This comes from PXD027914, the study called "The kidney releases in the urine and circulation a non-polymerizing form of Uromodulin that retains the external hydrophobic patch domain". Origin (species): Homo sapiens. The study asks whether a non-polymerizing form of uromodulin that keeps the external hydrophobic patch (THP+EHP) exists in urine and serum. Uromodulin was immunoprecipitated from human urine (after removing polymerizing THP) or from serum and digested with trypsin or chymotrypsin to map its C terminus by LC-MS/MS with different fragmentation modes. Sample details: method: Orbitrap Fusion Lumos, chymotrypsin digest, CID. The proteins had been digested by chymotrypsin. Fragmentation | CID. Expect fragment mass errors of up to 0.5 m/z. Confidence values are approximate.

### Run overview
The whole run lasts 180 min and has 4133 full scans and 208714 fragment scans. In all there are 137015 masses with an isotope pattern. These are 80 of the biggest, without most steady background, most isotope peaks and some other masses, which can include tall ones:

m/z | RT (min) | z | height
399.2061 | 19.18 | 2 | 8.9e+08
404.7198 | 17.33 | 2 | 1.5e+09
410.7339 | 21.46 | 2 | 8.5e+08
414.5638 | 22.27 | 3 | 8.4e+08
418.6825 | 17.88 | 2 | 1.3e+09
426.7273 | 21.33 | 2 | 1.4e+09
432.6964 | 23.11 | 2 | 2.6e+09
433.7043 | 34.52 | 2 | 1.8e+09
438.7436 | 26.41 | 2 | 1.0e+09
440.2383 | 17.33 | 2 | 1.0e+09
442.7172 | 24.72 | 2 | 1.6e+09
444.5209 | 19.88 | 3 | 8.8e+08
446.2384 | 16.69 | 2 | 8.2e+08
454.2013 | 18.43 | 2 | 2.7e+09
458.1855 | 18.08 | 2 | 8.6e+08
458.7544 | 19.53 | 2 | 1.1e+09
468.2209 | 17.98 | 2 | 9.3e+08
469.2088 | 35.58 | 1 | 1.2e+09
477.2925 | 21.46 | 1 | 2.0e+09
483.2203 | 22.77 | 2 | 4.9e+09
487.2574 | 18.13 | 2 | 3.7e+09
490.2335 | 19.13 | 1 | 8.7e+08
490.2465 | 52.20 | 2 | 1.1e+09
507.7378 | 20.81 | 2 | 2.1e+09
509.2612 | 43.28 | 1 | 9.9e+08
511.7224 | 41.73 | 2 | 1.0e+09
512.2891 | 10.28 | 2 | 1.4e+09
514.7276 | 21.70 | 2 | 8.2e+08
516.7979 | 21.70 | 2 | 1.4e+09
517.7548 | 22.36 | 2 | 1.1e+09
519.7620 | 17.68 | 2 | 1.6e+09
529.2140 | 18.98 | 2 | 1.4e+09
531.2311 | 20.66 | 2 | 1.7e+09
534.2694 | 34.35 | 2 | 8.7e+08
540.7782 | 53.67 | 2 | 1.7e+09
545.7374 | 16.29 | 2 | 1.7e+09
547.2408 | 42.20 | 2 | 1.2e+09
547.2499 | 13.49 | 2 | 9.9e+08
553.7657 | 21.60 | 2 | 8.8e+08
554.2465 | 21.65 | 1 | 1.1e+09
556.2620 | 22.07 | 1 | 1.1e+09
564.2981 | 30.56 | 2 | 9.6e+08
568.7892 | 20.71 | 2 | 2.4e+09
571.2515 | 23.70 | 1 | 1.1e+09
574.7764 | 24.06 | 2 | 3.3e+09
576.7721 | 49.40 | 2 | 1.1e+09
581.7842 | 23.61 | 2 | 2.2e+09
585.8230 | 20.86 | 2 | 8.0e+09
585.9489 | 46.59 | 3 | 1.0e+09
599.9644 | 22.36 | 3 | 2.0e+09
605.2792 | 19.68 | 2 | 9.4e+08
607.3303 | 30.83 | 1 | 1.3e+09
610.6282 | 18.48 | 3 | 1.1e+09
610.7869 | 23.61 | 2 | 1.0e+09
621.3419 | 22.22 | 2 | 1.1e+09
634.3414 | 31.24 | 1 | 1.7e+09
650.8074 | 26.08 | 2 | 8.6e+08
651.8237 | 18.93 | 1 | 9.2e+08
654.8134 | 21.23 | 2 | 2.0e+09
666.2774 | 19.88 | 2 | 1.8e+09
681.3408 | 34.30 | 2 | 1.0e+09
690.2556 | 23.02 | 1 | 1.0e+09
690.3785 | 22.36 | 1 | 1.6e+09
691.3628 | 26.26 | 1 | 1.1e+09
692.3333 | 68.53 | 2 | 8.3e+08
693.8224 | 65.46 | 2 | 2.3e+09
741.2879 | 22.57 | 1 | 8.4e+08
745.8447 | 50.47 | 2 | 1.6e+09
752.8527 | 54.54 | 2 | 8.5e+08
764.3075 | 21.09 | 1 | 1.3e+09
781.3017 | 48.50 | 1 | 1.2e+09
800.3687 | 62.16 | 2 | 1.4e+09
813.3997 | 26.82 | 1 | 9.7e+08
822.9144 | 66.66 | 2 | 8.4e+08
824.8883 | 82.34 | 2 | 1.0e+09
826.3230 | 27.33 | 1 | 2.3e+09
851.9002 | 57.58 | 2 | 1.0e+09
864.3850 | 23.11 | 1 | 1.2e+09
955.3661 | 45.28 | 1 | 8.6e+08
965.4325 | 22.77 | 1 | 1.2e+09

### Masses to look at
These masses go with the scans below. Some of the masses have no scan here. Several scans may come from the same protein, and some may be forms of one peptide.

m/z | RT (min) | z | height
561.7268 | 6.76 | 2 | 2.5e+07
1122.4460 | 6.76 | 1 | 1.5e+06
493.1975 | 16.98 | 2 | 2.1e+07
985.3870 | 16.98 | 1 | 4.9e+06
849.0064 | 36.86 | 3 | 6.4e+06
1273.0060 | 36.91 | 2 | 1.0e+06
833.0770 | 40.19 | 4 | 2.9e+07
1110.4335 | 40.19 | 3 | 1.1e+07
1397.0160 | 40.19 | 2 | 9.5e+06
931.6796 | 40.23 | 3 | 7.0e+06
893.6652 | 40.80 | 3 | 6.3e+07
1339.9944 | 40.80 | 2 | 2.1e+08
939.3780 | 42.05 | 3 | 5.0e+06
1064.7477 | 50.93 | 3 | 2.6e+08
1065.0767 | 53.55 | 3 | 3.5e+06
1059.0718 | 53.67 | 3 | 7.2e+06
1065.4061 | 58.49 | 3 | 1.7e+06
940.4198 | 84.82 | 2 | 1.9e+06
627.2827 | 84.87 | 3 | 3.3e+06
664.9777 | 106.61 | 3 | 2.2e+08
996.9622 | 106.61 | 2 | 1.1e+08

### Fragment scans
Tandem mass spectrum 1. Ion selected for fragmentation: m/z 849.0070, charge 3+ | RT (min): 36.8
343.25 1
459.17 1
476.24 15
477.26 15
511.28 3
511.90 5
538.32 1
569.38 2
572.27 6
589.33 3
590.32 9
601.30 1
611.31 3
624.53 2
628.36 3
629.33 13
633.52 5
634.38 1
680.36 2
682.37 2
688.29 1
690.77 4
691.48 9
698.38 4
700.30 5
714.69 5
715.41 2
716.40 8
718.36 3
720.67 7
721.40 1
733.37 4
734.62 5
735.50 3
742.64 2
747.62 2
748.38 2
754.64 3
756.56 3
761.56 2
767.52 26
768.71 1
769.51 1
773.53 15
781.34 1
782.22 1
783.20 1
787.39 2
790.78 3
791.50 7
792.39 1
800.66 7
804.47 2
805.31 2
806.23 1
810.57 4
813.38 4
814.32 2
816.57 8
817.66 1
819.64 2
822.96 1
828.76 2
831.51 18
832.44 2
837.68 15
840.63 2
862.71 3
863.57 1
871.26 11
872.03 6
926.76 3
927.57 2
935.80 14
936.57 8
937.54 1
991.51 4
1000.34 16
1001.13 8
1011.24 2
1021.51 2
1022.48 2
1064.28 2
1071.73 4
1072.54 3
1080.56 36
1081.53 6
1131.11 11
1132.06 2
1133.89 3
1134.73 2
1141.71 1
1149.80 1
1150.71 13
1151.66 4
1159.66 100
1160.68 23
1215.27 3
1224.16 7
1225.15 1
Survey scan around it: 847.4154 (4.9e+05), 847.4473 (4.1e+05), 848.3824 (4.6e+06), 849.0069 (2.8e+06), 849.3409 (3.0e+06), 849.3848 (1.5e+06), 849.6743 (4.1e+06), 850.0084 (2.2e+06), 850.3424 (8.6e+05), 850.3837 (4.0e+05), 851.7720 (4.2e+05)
Fragment assignments: y6 = 733.37 | y8 +C(cam)K = 1021.51 | y11²⁺ +DED = 690.77 | y14²⁺ +C(cam)SI = 871.26 | y15²⁺ +E = 935.80 | y16²⁺ +E = 1000.34 | b7 = 805.31 | y5-NH3 = 629.33 | b7 13C = 806.23 | y8 13C = 1022.48
Proposed peptides:
1. VEGTC(cam)EEC(cam)SIDEDC(cam)KSNNGRW [high, 99%]

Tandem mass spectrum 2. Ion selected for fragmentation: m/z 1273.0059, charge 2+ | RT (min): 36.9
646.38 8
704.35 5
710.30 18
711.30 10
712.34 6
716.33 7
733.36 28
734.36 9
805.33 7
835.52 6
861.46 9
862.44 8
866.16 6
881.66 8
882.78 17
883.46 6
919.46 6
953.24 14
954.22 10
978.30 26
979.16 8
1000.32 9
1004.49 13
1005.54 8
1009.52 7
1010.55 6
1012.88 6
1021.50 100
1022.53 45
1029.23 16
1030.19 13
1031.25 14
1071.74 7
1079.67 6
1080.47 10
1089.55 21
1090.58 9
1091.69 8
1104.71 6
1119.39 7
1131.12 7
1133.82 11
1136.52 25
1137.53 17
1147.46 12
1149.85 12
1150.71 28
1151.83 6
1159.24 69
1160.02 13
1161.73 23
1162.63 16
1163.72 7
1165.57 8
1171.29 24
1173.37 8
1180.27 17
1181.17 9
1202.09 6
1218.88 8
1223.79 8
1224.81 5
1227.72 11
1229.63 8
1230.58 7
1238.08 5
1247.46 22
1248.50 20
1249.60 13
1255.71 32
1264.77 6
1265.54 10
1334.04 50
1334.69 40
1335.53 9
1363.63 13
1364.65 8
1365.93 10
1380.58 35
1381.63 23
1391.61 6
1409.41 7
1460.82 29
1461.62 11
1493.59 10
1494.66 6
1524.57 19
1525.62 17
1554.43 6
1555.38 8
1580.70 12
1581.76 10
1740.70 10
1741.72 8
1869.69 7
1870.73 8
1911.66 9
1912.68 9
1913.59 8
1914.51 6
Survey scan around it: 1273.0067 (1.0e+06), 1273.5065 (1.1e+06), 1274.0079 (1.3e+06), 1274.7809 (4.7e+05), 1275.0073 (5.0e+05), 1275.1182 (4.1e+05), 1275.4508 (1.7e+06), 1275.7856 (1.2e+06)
The same neutral mass as scan 1, in a different charge state and at about the same time. The peaks in common include scan 1's b7, y6 and y8.
Fragment assignments: y5 = 646.38 | y6 +S = 733.36 | y7 +K = 861.46 | y8 +C(cam) = 1021.50 | y9 +D = 1136.52 | y10 +E = 1265.54 | y11 +D = 1380.58 | y12 +I = 1493.59 | y13 +S = 1580.70 | y14 +C(cam) = 1740.70 | y15 +E = 1869.69 | y19²⁺ = 1159.24 | b7 = 805.33 | b10 +C(cam)SI = 1165.57 | b12 +DE = 1409.41 | b13 +D = 1524.57 | y6-NH3 = 716.33 | y8-NH3 = 1004.49 | y9-NH3 = 1119.39 | b10-H2O = 1147.46 | b12-H2O = 1391.61 | y6 13C = 734.36 | y8-NH3 13C = 1005.54 | y8 13C = 1022.53 | y9 13C = 1137.53 | y11 13C = 1381.63 | y12 13C = 1494.66 | b13 13C = 1525.62 | y13 13C = 1581.76 | y14 13C = 1741.72 | y15 13C = 1870.73
Proposed peptides:
1. VEGTC(cam)EEC(cam)SIDEDC(cam)KSNNGRW [high, 99%]

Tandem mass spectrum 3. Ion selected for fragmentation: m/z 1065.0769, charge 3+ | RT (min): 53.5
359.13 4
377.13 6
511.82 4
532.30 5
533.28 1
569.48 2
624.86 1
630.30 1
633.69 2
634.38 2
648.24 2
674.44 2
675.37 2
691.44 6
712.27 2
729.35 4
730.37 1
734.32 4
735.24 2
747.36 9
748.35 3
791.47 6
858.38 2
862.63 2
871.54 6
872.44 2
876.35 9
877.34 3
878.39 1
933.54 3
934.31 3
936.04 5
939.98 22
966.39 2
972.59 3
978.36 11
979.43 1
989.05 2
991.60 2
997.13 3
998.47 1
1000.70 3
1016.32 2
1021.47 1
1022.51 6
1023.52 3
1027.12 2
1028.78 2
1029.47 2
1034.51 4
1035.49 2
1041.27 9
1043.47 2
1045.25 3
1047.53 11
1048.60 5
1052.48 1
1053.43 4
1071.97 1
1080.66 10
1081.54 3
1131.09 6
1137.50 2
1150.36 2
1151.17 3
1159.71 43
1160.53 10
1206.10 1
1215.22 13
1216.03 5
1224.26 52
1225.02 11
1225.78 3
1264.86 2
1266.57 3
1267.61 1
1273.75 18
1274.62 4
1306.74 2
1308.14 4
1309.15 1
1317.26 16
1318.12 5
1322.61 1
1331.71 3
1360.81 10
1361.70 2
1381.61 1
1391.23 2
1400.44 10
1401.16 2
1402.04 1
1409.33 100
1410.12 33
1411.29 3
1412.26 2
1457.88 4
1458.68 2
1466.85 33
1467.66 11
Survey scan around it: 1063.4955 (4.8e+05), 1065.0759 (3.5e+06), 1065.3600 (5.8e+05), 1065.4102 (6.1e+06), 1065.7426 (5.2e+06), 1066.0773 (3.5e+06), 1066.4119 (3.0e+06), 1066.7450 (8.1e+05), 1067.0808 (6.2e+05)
Against scan 1, this peptide measures about 648.21 Da heavier. Recurring here: scan 1's y14²⁺, y15²⁺ and y16²⁺.
Fragment assignments: y6 = 734.32 | y8 +C(cam)K = 1022.51 | y8²⁺ = 511.82 | y10 +ED = 1266.57 | y11²⁺ +D = 691.44 | y13²⁺ +SI = 791.47 | y14²⁺ +C(cam) = 871.54 | y15²⁺ +E = 936.04 | y16²⁺ +E = 1000.70 | y17²⁺ +C(cam) = 1080.66 | y18²⁺ +T = 1131.09 | y19²⁺ +G = 1159.71 | y20²⁺ +E = 1224.26 | y21²⁺ +V = 1273.75 | y22²⁺ +S = 1317.26 | y23²⁺ +S = 1360.81 | y24²⁺ +P = 1409.33 | y24³⁺ = 939.98 | y25²⁺ +D = 1466.85 | y25³⁺ = 978.36 | b3 +C(cam)TD = 377.13 | b6 +PSS = 648.24 | b7 +V = 747.36 | b8 +E = 876.35 | b9 +G = 933.54 | b10 +T = 1034.51 | y20-H2O²⁺ = 1215.22 | b3-H2O = 359.13 | b7-H2O = 729.35 | y24-H2O²⁺ or y24-NH3²⁺ = 1400.44 | b7-H2O 13C = 730.37 | y6 13C = 735.24 | b7 13C = 748.35 | b8 13C = 877.34 | y8 13C = 1023.52 | b10 13C = 1035.49 | y10 13C = 1267.61
Proposed peptides:
1. C(cam)TDPSSVEGTC(cam)EEC(cam)SIDEDC(cam)KSNN(deam)GRW [medium, 65%]
2. C(cam)TDPSSVEGTC(cam)EEC(cam)SIDEDC(cam)KSN(deam)NGRW [very low, 35%]
Localization is not certain.

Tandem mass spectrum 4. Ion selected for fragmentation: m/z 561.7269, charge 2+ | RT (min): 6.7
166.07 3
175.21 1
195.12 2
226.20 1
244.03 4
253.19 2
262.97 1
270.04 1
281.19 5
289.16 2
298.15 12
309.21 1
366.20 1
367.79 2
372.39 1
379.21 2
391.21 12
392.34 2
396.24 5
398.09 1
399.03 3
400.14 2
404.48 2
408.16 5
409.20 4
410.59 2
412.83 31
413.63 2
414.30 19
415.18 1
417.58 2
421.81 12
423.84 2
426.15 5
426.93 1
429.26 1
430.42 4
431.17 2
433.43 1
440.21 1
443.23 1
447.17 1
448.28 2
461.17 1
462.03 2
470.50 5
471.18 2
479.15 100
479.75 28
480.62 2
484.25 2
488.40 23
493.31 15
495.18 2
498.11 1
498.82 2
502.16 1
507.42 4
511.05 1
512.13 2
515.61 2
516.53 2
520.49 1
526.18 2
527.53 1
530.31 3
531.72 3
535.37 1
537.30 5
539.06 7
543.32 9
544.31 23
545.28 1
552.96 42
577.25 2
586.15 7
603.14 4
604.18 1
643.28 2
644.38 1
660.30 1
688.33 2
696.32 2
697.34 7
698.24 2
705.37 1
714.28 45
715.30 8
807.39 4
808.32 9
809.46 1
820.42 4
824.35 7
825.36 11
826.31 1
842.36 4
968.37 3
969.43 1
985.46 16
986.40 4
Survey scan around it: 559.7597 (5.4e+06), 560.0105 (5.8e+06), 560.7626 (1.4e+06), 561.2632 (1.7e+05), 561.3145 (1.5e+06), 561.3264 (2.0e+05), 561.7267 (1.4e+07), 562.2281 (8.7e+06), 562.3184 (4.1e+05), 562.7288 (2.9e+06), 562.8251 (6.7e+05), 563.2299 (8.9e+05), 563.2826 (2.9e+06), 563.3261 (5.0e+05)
Fragment assignments: y1 +F = 166.07 | y2 +D = 281.19 | y4 +KQ = 537.30 | y6 +QC(cam) = 825.36 | y7 +C(cam) = 985.46 | y7²⁺ = 493.31 | b2 +HC(cam) = 298.15 | b3 +Q = 426.15 | b4 +C(cam) = 586.15 | b5 +K = 714.28 | b6 +Q = 842.36 | b6²⁺ = 421.81 | b7²⁺ +D = 479.15 | y3-H2O = 391.21 | y6-H2O = 807.39 | y6-NH3 = 808.32 | y7-NH3 = 968.37 | b3-H2O = 408.16 | b6-H2O = 824.35 | b6-H2O²⁺ or y6²⁺ = 412.83 | parent-H2O²⁺ = 552.96 | y3-H2O 13C = 392.34 | b5 13C = 715.30 | y6-NH3 13C = 809.46 | y6 13C = 826.31 | y7-NH3 13C = 969.43 | y7 13C = 986.40
Proposed peptides:
1. HC(cam)QC(cam)KQDF [high, 99%]

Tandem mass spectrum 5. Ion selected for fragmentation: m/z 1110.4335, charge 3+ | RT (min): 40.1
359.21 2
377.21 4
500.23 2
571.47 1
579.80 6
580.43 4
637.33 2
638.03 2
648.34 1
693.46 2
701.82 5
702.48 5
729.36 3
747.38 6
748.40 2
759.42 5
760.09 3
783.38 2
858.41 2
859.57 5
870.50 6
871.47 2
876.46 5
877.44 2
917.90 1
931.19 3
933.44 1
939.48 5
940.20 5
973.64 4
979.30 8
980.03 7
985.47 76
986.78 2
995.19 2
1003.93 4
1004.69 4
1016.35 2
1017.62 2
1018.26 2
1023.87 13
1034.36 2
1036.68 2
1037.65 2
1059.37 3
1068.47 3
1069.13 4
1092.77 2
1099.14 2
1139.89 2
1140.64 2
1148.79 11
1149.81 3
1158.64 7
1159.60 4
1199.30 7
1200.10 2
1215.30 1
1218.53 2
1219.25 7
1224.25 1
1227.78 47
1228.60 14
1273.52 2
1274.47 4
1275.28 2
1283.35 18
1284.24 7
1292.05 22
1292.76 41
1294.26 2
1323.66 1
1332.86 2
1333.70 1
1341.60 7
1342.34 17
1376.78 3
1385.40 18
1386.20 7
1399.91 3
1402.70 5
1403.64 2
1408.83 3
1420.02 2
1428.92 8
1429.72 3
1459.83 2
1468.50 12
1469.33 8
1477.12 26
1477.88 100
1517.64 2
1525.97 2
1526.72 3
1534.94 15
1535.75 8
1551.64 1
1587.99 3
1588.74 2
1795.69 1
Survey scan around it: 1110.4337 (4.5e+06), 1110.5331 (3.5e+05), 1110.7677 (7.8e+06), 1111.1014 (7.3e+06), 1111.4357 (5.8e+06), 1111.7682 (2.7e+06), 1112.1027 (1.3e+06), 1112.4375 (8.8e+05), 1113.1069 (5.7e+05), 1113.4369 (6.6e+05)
Fragment assignments: y7 = 870.50 | y9 +C(cam)K = 1158.64 | y9²⁺ = 579.80 | y10 +D = 1273.52 | y11 +E = 1402.70 | y11²⁺ = 701.82 | y12²⁺ +D = 759.42 | y14²⁺ +SI = 859.57 | y15²⁺ +C(cam) = 939.48 | y16²⁺ +E = 1003.93 | y17²⁺ +E = 1068.47 | y18²⁺ +C(cam) = 1148.79 | y20²⁺ +GT = 1227.78 | y21²⁺ +E = 1292.05 | y22²⁺ +V = 1341.60 | y23²⁺ +S = 1385.40 | y24²⁺ +S = 1428.92 | y25²⁺ +P = 1477.12 | y25³⁺ = 985.47 | y26²⁺ +D = 1534.94 | y26³⁺ = 1023.87 | b3 +C(cam)TD = 377.21 | b7 = 747.38 | b8 +E = 876.46 | b10 +GT = 1034.36 | y25-H2O³⁺ = 979.30 | b7-H2O = 729.36 | y21-H2O²⁺ or y21-NH3²⁺ = 1283.35 | y25-H2O²⁺ or y25-NH3²⁺ = 1468.50 | b7 13C = 748.40 | y7 13C = 871.47 | b8 13C = 877.44 | y9 13C = 1159.60 | y11 13C = 1403.64
Proposed peptides:
1. C(cam)TDPSSVEGTC(cam)EEC(cam)SIDEDC(cam)KSNNGRWH [high, 99%]

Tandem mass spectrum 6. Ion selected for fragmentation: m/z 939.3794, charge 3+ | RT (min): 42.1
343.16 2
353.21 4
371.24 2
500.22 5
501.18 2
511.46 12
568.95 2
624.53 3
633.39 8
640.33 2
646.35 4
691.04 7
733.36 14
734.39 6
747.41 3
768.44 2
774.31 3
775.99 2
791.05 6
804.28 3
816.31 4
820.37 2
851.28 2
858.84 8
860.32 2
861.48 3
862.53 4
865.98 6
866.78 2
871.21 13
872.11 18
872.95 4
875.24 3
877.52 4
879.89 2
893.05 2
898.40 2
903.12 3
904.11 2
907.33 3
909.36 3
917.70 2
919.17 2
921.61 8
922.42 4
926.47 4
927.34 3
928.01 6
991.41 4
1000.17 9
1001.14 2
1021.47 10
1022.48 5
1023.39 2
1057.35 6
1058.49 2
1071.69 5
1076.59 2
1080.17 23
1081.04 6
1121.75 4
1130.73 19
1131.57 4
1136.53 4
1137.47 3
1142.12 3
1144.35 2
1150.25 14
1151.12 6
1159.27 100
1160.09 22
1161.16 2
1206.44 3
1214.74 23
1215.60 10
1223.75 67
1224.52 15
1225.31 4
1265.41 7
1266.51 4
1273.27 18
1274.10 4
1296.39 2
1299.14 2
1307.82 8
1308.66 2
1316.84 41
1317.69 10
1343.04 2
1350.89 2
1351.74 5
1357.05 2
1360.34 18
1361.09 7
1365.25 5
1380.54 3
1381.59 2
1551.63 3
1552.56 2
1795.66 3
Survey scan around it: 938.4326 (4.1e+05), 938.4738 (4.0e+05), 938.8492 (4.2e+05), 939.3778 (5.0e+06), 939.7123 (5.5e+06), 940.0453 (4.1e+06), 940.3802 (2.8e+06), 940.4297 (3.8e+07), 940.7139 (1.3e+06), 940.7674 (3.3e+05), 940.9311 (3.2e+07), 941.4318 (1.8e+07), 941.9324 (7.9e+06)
Against scan 1, the neutral mass is about 271.12 Da heavier. Shared peaks include that scan's y6, y8, y14²⁺ and y16²⁺. Moved by the same mass: that scan's b7 to 1076.59 (b10 here).
Fragment assignments: y5 = 646.35 | y6 +S = 733.36 | y7 +K = 861.48 | y8 +C(cam) = 1021.47 | y8²⁺ = 511.46 | y9 +D = 1136.53 | y10 +E = 1265.41 | y11 +D = 1380.54 | y12²⁺ +I = 747.41 | y13²⁺ +S = 791.05 | y14²⁺ +C(cam) = 871.21 | y16²⁺ +EE = 1000.17 | y17²⁺ +C(cam) = 1080.17 | y18²⁺ +T = 1130.73 | y19²⁺ +G = 1159.27 | y20²⁺ +E = 1223.75 | y21²⁺ +V = 1273.27 | y22²⁺ +S = 1316.84 | y23²⁺ +S = 1360.34 | b4 = 371.24 | b5 +E = 500.22 | b10 = 1076.59 | b14 = 1551.63 | b16 +ED = 1795.66 | b16²⁺ = 898.40 | y19-H2O²⁺ = 1150.25 | y20-H2O²⁺ = 1214.74 | y22-H2O²⁺ = 1307.82 | b4-H2O = 353.21 | b7-H2O = 640.33 | b5 13C = 501.18 | y6 13C = 734.39 | y8 13C = 1022.48 | y9 13C = 1137.47 | y10 13C = 1266.51 | y11 13C = 1381.59 | b14 13C = 1552.56
Proposed peptides:
1. PSSVEGTC(cam)EEC(cam)SIDEDC(cam)KSNNGRW [high, 99%]

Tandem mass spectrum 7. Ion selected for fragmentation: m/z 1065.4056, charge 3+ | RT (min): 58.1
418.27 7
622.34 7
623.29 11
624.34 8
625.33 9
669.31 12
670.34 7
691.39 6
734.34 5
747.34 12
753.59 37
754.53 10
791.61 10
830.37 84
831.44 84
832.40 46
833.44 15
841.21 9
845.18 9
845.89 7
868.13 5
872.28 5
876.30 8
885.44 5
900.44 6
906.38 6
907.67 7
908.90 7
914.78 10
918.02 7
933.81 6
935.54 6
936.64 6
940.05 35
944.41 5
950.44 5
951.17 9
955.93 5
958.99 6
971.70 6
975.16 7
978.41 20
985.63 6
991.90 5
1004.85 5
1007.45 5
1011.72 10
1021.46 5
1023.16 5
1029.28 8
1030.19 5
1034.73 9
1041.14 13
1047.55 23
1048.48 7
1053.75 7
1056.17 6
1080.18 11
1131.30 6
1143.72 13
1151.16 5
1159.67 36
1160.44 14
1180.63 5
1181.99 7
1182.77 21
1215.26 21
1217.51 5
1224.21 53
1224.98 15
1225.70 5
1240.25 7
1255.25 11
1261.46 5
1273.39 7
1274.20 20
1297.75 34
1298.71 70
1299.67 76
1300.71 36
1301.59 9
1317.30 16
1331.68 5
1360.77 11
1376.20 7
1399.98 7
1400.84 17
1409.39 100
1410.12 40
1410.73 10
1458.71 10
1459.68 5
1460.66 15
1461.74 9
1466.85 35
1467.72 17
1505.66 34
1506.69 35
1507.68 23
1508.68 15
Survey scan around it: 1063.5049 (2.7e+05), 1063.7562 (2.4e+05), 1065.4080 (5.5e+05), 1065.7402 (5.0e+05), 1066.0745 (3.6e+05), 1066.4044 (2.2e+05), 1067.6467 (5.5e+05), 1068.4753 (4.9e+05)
Compared with scan 5, the neutral mass is about 135.08 Da lighter. Shared peaks include that scan's b7 and b8. Shifted by that mass, divided by the ion's charge: scan 5's y21²⁺ to 1224.21 (y20²⁺ here), y25²⁺ to 1409.39 (y24²⁺ here), y25³⁺ to 940.05 (y24³⁺ here), y26³⁺ to 978.41 (y25³⁺ here).
Fragment assignments: y3 +GRW = 418.27 | y19²⁺ = 1159.67 | y20²⁺ +E = 1224.21 | y24²⁺ = 1409.39 | y24³⁺ = 940.05 | y25²⁺ +D = 1466.85 | y25³⁺ = 978.41 | b7 = 747.34 | b8 +E = 876.30 | b18²⁺ = 1029.28 | b23²⁺ = 1331.68 | y21²⁺ or b22²⁺ = 1274.20
Proposed peptides:
1. C(cam)TDPSSVEGTC(cam)EEC(cam)SIDEDC(cam)KSN(deam)N(deam)GRW [low, 50%]
2. C(cam)TDPSSVEGTC(cam)EEC(cam)SIDEDC(cam)KSNN(deam)GRW isolated at M+1 [very low, 10%]
Deamidation and a 13C precursor both add about 1 Da.

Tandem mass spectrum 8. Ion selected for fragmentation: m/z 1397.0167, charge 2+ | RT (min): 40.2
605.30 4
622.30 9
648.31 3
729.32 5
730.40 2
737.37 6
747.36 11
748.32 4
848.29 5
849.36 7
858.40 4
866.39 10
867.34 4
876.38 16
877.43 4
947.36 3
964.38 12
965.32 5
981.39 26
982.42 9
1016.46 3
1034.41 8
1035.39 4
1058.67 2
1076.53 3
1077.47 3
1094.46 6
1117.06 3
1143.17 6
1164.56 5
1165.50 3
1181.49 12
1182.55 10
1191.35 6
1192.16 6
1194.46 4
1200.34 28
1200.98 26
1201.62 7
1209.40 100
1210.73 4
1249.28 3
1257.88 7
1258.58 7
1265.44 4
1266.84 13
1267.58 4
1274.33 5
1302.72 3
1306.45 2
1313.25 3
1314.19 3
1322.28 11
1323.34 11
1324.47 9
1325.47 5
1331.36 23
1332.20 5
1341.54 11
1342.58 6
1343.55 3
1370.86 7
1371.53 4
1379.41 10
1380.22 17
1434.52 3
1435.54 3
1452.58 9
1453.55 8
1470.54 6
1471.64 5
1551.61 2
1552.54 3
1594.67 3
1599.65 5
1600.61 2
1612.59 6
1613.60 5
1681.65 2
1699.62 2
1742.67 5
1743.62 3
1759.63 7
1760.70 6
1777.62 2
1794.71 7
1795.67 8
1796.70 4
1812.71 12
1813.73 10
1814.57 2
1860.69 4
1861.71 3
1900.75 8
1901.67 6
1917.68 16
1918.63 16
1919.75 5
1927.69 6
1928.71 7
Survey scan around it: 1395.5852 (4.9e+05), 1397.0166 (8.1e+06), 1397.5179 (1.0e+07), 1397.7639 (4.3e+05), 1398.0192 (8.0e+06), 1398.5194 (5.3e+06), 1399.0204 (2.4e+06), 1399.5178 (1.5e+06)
Relative to scan 5, the neutral mass is about 536.26 Da lighter. The two peak together, so the shorter may have broken off the longer in the ion source. Shared peaks include that scan's b7, b8 and b10. Shifted by that mass, divided by the ion's charge: that scan's y9 to 622.30 (y5 here), y10 to 737.37 (y6 here), y11 to 866.39 (y7 here), y25²⁺ to 1209.40 (y21²⁺ here), y26²⁺ to 1266.84 (y22²⁺ here).
Fragment assignments: y5 = 622.30 | y6 +D = 737.37 | y7 +E = 866.39 | y8 +D = 981.39 | y9 +I = 1094.46 | y10 +S = 1181.49 | y11 +C(cam) = 1341.54 | y12 +E = 1470.54 | y13 +E = 1599.65 | y14 +C(cam) = 1759.63 | y15 +T = 1860.69 | y16 +G = 1917.68 | y21²⁺ = 1209.40 | y22²⁺ +D = 1266.84 | b6 = 648.31 | b7 +V = 747.36 | b8 +E = 876.38 | b10 +GT = 1034.41 | b11 +C(cam) = 1194.46 | b13 +EE = 1452.58 | b14 +C(cam) = 1612.59 | b15 +S = 1699.62 | b16 +I = 1812.71 | b17 +D = 1927.69 | y5-NH3 = 605.30 | y7-NH3 = 849.36 | y8-NH3 = 964.38 | y9-H2O = 1076.53 | y9-NH3 = 1077.47 | y10-NH3 = 1164.56 | y14-NH3 = 1742.67 | y16-NH3 = 1900.75 | b7-H2O = 729.32 | b8-H2O = 858.40 | b10-H2O = 1016.46 | b13-H2O = 1434.52 | b14-H2O = 1594.67 | b15-H2O = 1681.65 | b16-H2O = 1794.71 | b7-H2O 13C = 730.40 | b7 13C = 748.32 | y7 13C = 867.34 | b8 13C = 877.43 | y8-NH3 13C = 965.32 | y8 13C = 982.42 | b10 13C = 1035.39 | y10-NH3 13C = 1165.50 | y10 13C = 1182.55 | y11 13C = 1342.58 | b13-H2O 13C = 1435.54 | y12 13C = 1471.64 | y13 13C = 1600.61 | b14 13C = 1613.60 | y14-NH3 13C = 1743.62 | y14 13C = 1760.70 | b16 13C = 1813.73 | y15 13C = 1861.71 | y16-NH3 13C = 1901.67 | y16 13C = 1918.63 | b17 13C = 1928.71
Proposed peptides:
1. C(cam)TDPSSVEGTC(cam)EEC(cam)SIDEDC(cam)KSNN [high, 99%]

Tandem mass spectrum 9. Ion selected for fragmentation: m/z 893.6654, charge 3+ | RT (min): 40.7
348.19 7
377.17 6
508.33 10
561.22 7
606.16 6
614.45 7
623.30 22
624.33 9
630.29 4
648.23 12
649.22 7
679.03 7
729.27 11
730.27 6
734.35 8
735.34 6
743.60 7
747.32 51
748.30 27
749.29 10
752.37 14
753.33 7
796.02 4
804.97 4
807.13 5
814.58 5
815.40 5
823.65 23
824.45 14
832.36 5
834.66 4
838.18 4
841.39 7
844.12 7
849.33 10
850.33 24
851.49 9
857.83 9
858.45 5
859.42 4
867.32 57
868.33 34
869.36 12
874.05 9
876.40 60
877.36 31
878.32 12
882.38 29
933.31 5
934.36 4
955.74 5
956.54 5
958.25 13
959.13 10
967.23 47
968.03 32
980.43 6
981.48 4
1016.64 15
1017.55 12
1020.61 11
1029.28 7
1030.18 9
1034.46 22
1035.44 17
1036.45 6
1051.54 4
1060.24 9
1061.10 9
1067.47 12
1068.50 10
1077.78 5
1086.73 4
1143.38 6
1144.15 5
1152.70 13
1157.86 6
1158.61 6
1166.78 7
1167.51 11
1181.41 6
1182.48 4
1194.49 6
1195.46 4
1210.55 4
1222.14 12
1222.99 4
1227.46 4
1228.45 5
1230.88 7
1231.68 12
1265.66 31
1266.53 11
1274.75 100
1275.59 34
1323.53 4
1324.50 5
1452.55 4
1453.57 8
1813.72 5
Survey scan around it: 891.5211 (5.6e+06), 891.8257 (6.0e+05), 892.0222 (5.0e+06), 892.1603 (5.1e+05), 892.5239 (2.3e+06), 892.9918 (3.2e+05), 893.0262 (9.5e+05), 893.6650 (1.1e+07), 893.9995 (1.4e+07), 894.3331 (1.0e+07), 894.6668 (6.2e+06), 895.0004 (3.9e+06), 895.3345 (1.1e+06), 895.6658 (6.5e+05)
Compared with scan 8, this peptide measures about 114.04 Da lighter. Recurring here: scan 8's b6, b7, b8, b10, b11 and b13. Moved by the same mass: scan 8's y5 to 508.33 (y4 here), y6 to 623.30 (y5 here), y7 to 752.37 (y6 here), y8 to 867.32 (y7 here), y9 to 980.43 (y8 here).
Fragment assignments: y3 +KSN = 348.19 | y4 +C(cam) = 508.33 | y5 +D = 623.30 | y6 +E = 752.37 | y7 +D = 867.32 | y8 +I = 980.43 | y9 +S = 1067.47 | y10 +C(cam) = 1227.46 | y10²⁺ = 614.45 | y11²⁺ +E = 679.03 | y13²⁺ +C(cam)E = 823.65 | y14²⁺ +T = 874.05 | y16²⁺ +EG = 967.23 | y17²⁺ +V = 1016.64 | y18²⁺ +S = 1060.24 | b3 +C(cam)TD = 377.17 | b5 +PS = 561.22 | b6 +S = 648.23 | b7 +V = 747.32 | b8 +E = 876.40 | b9 +G = 933.31 | b10 +T = 1034.46 | b11 +C(cam) = 1194.49 | b12 +E = 1323.53 | b13 +E = 1452.55 | y7-H2O = 849.33 | y10-NH3 = 1210.55 | b6-H2O = 630.29 | b7-H2O = 729.27 | b8-H2O = 858.45 | b15-H2O²⁺ = 841.39 | b15²⁺ or y7-NH3 = 850.33 | y5 13C = 624.33 | b6 13C = 649.22 | b7-H2O 13C = 730.27 | b7 13C = 748.30 | y6 13C = 753.33 | y7 13C = 868.33 | b8 13C = 877.36 | y8 13C = 981.48 | b10 13C = 1035.44 | y9 13C = 1068.50 | b11 13C = 1195.46
Proposed peptides:
1. C(cam)TDPSSVEGTC(cam)EEC(cam)SIDEDC(cam)KSN [high, 99%]

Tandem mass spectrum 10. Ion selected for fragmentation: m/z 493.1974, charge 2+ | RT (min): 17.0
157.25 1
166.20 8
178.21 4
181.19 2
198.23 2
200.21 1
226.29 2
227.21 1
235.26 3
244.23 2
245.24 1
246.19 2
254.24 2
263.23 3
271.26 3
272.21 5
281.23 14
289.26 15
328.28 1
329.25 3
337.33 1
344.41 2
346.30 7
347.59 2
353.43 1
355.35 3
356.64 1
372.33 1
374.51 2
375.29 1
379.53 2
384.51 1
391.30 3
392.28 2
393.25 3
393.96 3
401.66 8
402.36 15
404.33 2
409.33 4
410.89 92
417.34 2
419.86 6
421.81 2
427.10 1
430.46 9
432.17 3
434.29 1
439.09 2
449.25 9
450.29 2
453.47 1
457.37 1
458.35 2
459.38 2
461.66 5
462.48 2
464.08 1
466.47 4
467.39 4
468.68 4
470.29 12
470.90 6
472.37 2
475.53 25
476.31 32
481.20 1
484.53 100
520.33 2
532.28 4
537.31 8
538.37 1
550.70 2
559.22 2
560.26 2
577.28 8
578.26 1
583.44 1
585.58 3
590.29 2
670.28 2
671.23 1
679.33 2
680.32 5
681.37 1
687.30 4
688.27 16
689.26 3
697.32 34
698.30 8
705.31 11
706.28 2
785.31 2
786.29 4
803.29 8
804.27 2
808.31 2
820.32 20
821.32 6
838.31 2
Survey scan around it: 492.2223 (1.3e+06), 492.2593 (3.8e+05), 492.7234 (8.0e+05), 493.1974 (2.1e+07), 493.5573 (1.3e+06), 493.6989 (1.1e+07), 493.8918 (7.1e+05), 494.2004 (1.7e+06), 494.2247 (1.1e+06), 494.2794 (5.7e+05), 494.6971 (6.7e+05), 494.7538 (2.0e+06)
Compared with scan 4, the neutral mass is about 137.06 Da lighter. The peaks in common include scan 4's y1, y2 and y4. Moved by the same mass, divided by the ion's charge: that scan's b4 to 449.25 (b3 here), b5 to 577.28 (b4 here), b6 to 705.31 (b5 here), b7²⁺ to 410.89 (b6²⁺ here).
Fragment assignments: y1 +F = 166.20 | y2 +D = 281.23 | y3 +Q = 409.33 | y4 +K = 537.31 | y5 +C(cam) = 697.32 | b3 +C(cam)QC(cam) = 449.25 | b4 +K = 577.28 | b5 +Q = 705.31 | b6 +D = 820.32 | b6²⁺ = 410.89 | y2-H2O = 263.23 | y3-H2O = 391.30 | y5-NH3 = 680.32 | b2-NH3 = 272.21 | b3-NH3 = 432.17 | b4-NH3 = 560.26 | b5-H2O = 687.30 | b5-NH3 = 688.27 | b6-NH3 = 803.29 | b2 or b4²⁺ = 289.26 | parent-H2O²⁺ = 484.53 | b3 13C = 450.29 | y4 13C = 538.37 | b4 13C = 578.26 | y5-NH3 13C = 681.37 | b5-NH3 13C = 689.26 | y5 13C = 698.30 | b5 13C = 706.28 | b6-NH3 13C = 804.27 | b6 13C = 821.32
Proposed peptides:
1. C(cam)QC(cam)KQDF [high, 99%]

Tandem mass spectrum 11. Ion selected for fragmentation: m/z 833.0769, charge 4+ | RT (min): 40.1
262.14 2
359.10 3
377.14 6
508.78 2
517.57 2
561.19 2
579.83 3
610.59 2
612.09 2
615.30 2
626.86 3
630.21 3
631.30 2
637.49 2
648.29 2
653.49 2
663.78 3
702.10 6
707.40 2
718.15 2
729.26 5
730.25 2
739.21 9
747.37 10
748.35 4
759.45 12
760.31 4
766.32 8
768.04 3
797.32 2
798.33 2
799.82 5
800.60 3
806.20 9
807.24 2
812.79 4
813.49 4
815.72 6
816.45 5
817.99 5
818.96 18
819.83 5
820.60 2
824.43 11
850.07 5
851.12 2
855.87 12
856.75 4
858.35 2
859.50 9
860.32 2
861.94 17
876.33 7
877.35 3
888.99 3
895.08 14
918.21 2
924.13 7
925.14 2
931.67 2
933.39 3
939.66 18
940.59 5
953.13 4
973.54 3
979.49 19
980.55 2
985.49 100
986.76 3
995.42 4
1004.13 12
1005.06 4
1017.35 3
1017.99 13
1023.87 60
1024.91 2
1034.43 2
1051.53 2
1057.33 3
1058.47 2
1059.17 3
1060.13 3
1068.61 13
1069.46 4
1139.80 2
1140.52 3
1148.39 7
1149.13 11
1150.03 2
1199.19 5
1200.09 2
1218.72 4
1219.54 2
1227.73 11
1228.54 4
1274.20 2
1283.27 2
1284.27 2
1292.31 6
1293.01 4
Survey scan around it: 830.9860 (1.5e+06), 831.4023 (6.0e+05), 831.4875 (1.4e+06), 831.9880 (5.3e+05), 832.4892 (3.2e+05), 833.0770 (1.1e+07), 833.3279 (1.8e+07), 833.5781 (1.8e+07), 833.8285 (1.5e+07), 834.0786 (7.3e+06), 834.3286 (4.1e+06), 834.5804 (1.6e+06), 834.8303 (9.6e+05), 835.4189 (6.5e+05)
Same neutral mass as scan 5, in a different charge state and at about the same time. Recurring here: scan 5's y12²⁺, y14²⁺, y15²⁺, y16²⁺, y17²⁺, y20²⁺, y25³⁺ and y26³⁺.
Fragment assignments: y12²⁺ = 759.45 | y14²⁺ +SI = 859.50 | y15²⁺ +C(cam) = 939.66 | y16²⁺ +E = 1004.13 | y17²⁺ +E = 1068.61 | y19²⁺ +TC(cam) = 1199.19 | y20²⁺ +G = 1227.73 | y20³⁺ = 818.96 | y21³⁺ +E = 861.94 | y22³⁺ +V = 895.08 | y25³⁺ +PSS = 985.49 | y26³⁺ +D = 1023.87 | b2 +C(cam)T = 262.14 | b3 +D = 377.14 | b6 +PSS = 648.29 | b7 +V = 747.37 | b8 +E = 876.33 | b9 +G = 933.39 | b10 +T = 1034.43 | y21-H2O³⁺ = 855.87 | b3-H2O = 359.10 | b6-H2O = 630.21 | b7-H2O = 729.26 | b8-H2O = 858.35 | y6-NH3 or y18³⁺ = 766.32 | b7-H2O 13C = 730.25 | b7 13C = 748.35 | b8 13C = 877.35
Proposed peptides:
1. C(cam)TDPSSVEGTC(cam)EEC(cam)SIDEDC(cam)KSNNGRWH [high, 99%]

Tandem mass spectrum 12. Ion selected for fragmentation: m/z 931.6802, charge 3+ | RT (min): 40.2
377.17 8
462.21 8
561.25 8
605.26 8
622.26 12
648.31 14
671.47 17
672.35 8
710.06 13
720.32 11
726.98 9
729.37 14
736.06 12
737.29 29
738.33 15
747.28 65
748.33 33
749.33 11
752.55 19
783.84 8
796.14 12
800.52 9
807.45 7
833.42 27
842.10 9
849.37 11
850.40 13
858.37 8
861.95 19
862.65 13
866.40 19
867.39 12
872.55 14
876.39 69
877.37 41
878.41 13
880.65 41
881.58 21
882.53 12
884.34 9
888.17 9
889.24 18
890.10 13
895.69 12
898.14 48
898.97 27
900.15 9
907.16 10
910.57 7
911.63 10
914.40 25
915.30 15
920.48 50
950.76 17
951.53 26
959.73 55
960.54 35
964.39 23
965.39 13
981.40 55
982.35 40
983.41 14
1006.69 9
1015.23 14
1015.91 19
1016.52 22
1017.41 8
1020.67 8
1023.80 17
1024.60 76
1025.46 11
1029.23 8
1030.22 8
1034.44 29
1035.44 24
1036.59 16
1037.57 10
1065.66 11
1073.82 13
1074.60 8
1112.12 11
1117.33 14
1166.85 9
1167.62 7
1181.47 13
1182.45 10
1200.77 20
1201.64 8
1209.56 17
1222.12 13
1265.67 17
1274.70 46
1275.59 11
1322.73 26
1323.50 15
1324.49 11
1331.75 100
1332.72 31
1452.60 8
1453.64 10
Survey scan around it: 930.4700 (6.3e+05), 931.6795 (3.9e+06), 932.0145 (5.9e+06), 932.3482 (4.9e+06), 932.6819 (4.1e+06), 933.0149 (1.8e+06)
The same neutral mass as scan 8, at another charge and at about the same time. Recurring here: scan 8's b8, b10, b13, y5, y6, y7, y8 and y10.
Fragment assignments: y4 = 462.21 | y5 +C(cam) = 622.26 | y6 +D = 737.29 | y7 +E = 866.40 | y8 +D = 981.40 | y10 +SI = 1181.47 | y11²⁺ +C(cam) = 671.47 | y12²⁺ +E = 736.06 | y13²⁺ +E = 800.52 | y14²⁺ +C(cam) = 880.65 | y16²⁺ +GT = 959.73 | y17²⁺ +E = 1023.80 | b3 +C(cam)TD = 377.17 | b5 +PS = 561.25 | b6 +S = 648.31 | b7 +V = 747.28 | b8 +E = 876.39 | b10 +GT = 1034.44 | b13 +C(cam)EE = 1452.60 | b15²⁺ +C(cam)S = 850.40 | b16²⁺ +I = 907.16 | y5-NH3 = 605.26 | y6-NH3 = 720.32 | y7-NH3 = 849.37 | b8-H2O = 858.37 | b16-H2O²⁺ = 898.14 | b13²⁺ or y12-H2O²⁺ = 726.98 | b17²⁺ or y8-NH3 = 964.39 | y6 13C = 738.33 | b7 13C = 748.33 | y7 13C = 867.39 | b8 13C = 877.37 | y8 13C = 982.35 | b10 13C = 1035.44 | y10 13C = 1182.45
Proposed peptides:
1. C(cam)TDPSSVEGTC(cam)EEC(cam)SIDEDC(cam)KSNN [high, 99%]

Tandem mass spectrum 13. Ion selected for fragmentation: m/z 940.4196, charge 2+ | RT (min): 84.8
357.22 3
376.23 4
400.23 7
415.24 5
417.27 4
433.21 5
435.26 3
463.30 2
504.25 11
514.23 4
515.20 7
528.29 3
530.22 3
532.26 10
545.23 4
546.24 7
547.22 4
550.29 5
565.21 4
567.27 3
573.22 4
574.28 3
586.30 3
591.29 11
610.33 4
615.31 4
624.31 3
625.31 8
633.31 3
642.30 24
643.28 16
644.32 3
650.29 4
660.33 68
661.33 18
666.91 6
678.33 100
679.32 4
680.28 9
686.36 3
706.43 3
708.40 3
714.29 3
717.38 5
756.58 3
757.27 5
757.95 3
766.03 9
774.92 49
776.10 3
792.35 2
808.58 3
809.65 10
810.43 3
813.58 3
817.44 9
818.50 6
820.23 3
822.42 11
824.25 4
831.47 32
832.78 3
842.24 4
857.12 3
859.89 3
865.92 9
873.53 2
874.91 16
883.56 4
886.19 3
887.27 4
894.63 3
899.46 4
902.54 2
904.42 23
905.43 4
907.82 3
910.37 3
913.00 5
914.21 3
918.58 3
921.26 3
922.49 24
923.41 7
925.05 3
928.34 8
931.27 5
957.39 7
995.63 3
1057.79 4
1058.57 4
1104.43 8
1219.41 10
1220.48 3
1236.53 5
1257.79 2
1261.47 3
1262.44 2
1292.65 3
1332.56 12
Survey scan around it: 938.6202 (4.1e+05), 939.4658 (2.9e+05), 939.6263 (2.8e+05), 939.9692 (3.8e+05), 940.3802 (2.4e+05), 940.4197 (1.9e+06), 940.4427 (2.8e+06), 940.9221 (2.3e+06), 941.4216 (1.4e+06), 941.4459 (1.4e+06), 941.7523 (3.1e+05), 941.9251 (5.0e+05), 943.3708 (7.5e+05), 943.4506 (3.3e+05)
Against scan 4, the neutral mass is about 757.39 Da heavier. The peaks in common include scan 4's b4, b5 and b6.
Fragment assignments: b4 = 586.30 | b5 +K = 714.29 | b6 +Q = 842.24 | b7 +D = 957.39 | b8 +F = 1104.43 | b9 +N(deam) = 1219.41 | b10 +I = 1332.56 | b12²⁺ +TD = 774.92 | b13²⁺ +I = 831.47 | b14²⁺ +S = 874.91 | y5-H2O = 530.22 | b6-H2O = 824.25 | a5 = 686.36 | b9 13C = 1220.48
Proposed peptides:
1. HC(cam)QC(cam)KQDFN(deam)ITDISL [high, 99%]

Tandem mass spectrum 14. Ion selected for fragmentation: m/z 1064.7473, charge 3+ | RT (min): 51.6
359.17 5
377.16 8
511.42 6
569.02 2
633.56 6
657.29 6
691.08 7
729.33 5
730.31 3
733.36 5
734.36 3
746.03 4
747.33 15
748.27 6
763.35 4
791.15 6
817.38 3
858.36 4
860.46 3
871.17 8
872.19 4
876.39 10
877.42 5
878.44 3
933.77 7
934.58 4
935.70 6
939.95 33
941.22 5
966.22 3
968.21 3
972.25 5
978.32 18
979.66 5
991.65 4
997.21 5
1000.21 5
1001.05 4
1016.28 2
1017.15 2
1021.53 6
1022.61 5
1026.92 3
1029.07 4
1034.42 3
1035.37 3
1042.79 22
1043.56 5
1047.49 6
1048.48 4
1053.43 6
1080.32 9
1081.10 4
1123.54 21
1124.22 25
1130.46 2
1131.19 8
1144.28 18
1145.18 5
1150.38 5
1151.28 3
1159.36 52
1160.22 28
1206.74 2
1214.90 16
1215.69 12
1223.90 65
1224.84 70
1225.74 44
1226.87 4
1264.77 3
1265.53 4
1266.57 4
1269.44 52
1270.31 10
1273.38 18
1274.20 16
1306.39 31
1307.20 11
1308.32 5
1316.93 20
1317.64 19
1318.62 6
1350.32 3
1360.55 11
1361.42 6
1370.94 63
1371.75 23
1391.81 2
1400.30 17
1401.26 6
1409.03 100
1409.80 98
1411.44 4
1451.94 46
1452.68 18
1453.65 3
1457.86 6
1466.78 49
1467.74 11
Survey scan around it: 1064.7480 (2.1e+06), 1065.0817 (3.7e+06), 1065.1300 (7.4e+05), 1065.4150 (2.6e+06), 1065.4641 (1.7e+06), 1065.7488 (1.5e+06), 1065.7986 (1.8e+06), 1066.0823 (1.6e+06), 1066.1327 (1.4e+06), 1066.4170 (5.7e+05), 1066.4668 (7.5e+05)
Relative to scan 11, the neutral mass is about 137.06 Da lighter. Shared peaks include that scan's b3, b7, b8 and b10. Moved by the same mass, divided by the ion's charge: that scan's y19²⁺ to 1130.46 (y18²⁺ here), y20²⁺ to 1159.36 (y19²⁺ here).
Fragment assignments: y6 = 733.36 | y8 +C(cam)K = 1021.53 | y10 +ED = 1265.53 | y17²⁺ = 1080.32 | y18²⁺ +T = 1130.46 | y19²⁺ +G = 1159.36 | y20²⁺ +E = 1223.90 | y21²⁺ +V = 1273.38 | y22²⁺ +S = 1316.93 | y24²⁺ +PS = 1409.03 | b3 +C(cam)TD = 377.16 | b7 = 747.33 | b8 +E = 876.39 | b10 +GT = 1034.42 | b13 +C(cam)EE = 1452.68 | b7-H2O = 729.33 | b8-H2O = 858.36 | y20-H2O²⁺ or y20-NH3²⁺ = 1214.90 | b7-H2O 13C = 730.31 | b7 13C = 748.27 | b8 13C = 877.42 | y10 13C = 1266.57 | b13 13C = 1453.65
Proposed peptides:
1. C(cam)TDPSSVEGTC(cam)EEC(cam)SIDEDC(cam)KSNNGRW [high, 99%]

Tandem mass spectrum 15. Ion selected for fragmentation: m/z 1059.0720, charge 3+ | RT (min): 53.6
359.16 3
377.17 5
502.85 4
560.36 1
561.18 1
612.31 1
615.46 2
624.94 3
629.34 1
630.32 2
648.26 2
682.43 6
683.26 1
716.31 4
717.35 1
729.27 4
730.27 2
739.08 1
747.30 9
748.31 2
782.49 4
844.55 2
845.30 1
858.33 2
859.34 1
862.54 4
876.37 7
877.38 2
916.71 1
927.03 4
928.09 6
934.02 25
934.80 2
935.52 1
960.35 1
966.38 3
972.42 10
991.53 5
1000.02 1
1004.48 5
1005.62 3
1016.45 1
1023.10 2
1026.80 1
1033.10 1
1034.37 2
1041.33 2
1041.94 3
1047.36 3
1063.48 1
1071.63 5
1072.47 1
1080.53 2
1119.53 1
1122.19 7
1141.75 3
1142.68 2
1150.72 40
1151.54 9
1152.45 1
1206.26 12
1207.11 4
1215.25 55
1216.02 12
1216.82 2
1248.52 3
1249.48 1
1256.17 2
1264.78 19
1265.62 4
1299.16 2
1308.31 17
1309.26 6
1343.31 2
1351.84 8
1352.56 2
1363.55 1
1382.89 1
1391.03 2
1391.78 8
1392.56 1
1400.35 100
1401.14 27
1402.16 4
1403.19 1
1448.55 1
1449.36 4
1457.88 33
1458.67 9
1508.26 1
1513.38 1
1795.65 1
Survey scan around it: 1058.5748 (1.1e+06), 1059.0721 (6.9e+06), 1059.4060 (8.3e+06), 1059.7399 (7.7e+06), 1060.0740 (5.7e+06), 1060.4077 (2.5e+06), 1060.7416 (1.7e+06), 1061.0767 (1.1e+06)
Fragment assignments: no assignments
Proposed peptides: unidentified

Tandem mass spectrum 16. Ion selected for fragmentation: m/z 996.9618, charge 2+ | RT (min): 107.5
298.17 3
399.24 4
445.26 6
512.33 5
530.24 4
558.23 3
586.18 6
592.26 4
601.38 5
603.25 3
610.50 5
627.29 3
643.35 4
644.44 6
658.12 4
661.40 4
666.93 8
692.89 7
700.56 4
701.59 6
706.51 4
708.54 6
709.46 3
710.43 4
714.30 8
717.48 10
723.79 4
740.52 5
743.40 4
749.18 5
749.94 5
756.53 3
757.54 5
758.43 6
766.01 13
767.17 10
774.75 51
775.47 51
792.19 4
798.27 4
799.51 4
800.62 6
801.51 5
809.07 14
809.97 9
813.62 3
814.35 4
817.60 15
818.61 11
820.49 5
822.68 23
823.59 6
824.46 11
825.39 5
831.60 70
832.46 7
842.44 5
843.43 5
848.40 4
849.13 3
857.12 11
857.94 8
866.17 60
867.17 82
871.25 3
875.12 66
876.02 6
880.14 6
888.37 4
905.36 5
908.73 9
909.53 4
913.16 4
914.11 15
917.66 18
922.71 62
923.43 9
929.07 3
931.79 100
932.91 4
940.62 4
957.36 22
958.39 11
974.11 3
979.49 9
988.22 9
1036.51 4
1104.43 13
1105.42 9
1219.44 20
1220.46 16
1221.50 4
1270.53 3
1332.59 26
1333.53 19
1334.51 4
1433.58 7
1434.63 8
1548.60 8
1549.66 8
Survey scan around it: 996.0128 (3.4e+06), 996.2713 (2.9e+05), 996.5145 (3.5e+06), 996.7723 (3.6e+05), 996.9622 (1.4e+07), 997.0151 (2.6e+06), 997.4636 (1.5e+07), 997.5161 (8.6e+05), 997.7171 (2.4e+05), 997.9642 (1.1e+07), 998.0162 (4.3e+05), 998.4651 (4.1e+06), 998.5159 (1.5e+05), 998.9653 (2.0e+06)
Compared with scan 13, this peptide measures about 113.08 Da heavier. Recurring here: scan 13's b6, b7, b8, b9, b10, b12²⁺, b13²⁺ and b14²⁺.
Fragment assignments: y4 = 445.26 | y6 +TD = 661.40 | y9 +FN(deam)I = 1036.51 | y14²⁺ = 848.40 | b2 +HC(cam) = 298.17 | b4 +QC(cam) = 586.18 | b5 +K = 714.30 | b6 +Q = 842.44 | b7 +D = 957.36 | b8 +F = 1104.43 | b9 +N(deam) = 1219.44 | b10 +I = 1332.59 | b10²⁺ = 666.93 | b11 +T = 1433.58 | b11²⁺ = 717.48 | b12 +D = 1548.60 | b12²⁺ = 774.75 | b13²⁺ +I = 831.60 | b14²⁺ +S = 875.12 | b15²⁺ +L = 931.79 | y6-H2O = 643.35 | y7-H2O = 756.53 | b6-H2O = 824.46 | a4 = 558.23 | a6 = 814.35 | parent-H2O²⁺ = 988.22 | b7 13C = 958.39 | b8 13C = 1105.42 | b9 13C = 1220.46 | b10 13C = 1333.53
Proposed peptides:
1. HC(cam)QC(cam)KQDFN(deam)ITDISLL [fairly high, 95%]

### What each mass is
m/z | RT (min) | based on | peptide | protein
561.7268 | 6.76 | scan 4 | HC(cam)QC(cam)KQDF | UMOD
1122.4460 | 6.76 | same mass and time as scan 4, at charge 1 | HC(cam)QC(cam)KQDF | UMOD
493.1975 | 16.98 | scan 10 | C(cam)QC(cam)KQDF | UMOD
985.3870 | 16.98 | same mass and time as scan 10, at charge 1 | C(cam)QC(cam)KQDF | UMOD
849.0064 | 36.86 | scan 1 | VEGTC(cam)EEC(cam)SIDEDC(cam)KSNNGRW | UMOD
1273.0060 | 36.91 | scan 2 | VEGTC(cam)EEC(cam)SIDEDC(cam)KSNNGRW | UMOD
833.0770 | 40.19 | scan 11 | C(cam)TDPSSVEGTC(cam)EEC(cam)SIDEDC(cam)KSNNGRWH | UMOD
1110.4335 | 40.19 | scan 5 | C(cam)TDPSSVEGTC(cam)EEC(cam)SIDEDC(cam)KSNNGRWH | UMOD
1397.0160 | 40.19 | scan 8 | C(cam)TDPSSVEGTC(cam)EEC(cam)SIDEDC(cam)KSNN | UMOD
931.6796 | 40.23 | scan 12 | C(cam)TDPSSVEGTC(cam)EEC(cam)SIDEDC(cam)KSNN | UMOD
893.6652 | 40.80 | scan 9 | C(cam)TDPSSVEGTC(cam)EEC(cam)SIDEDC(cam)KSN | UMOD
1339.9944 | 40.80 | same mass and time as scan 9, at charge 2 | C(cam)TDPSSVEGTC(cam)EEC(cam)SIDEDC(cam)KSN | UMOD
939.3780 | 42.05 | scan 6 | PSSVEGTC(cam)EEC(cam)SIDEDC(cam)KSNNGRW | UMOD
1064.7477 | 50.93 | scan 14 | C(cam)TDPSSVEGTC(cam)EEC(cam)SIDEDC(cam)KSNNGRW | UMOD
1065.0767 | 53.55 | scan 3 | C(cam)TDPSSVEGTC(cam)EEC(cam)SIDEDC(cam)KSNN(deam)GRW (site uncertain) | UMOD
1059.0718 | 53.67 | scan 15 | unknown | -
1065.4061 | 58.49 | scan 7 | C(cam)TDPSSVEGTC(cam)EEC(cam)SIDEDC(cam)KSN(deam)N(deam)GRW (uncertain) | UMOD, if the peptide is right
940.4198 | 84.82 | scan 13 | HC(cam)QC(cam)KQDFN(deam)ITDISL | UMOD
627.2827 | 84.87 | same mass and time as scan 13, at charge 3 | HC(cam)QC(cam)KQDFN(deam)ITDISL | UMOD
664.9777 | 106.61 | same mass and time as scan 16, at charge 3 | HC(cam)QC(cam)KQDFN(deam)ITDISLL | UMOD
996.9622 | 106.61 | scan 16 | HC(cam)QC(cam)KQDFN(deam)ITDISLL | UMOD

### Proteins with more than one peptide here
- Scans 1, 2, 3, 4, 5, 6, 8, 9, 10, 11, 12, 13, 14 and 16: 10 peptides of Uromodulin (UMOD, P07911). These scans cover residues 287-329 of its 640 residues. Scan 7 may belong here too.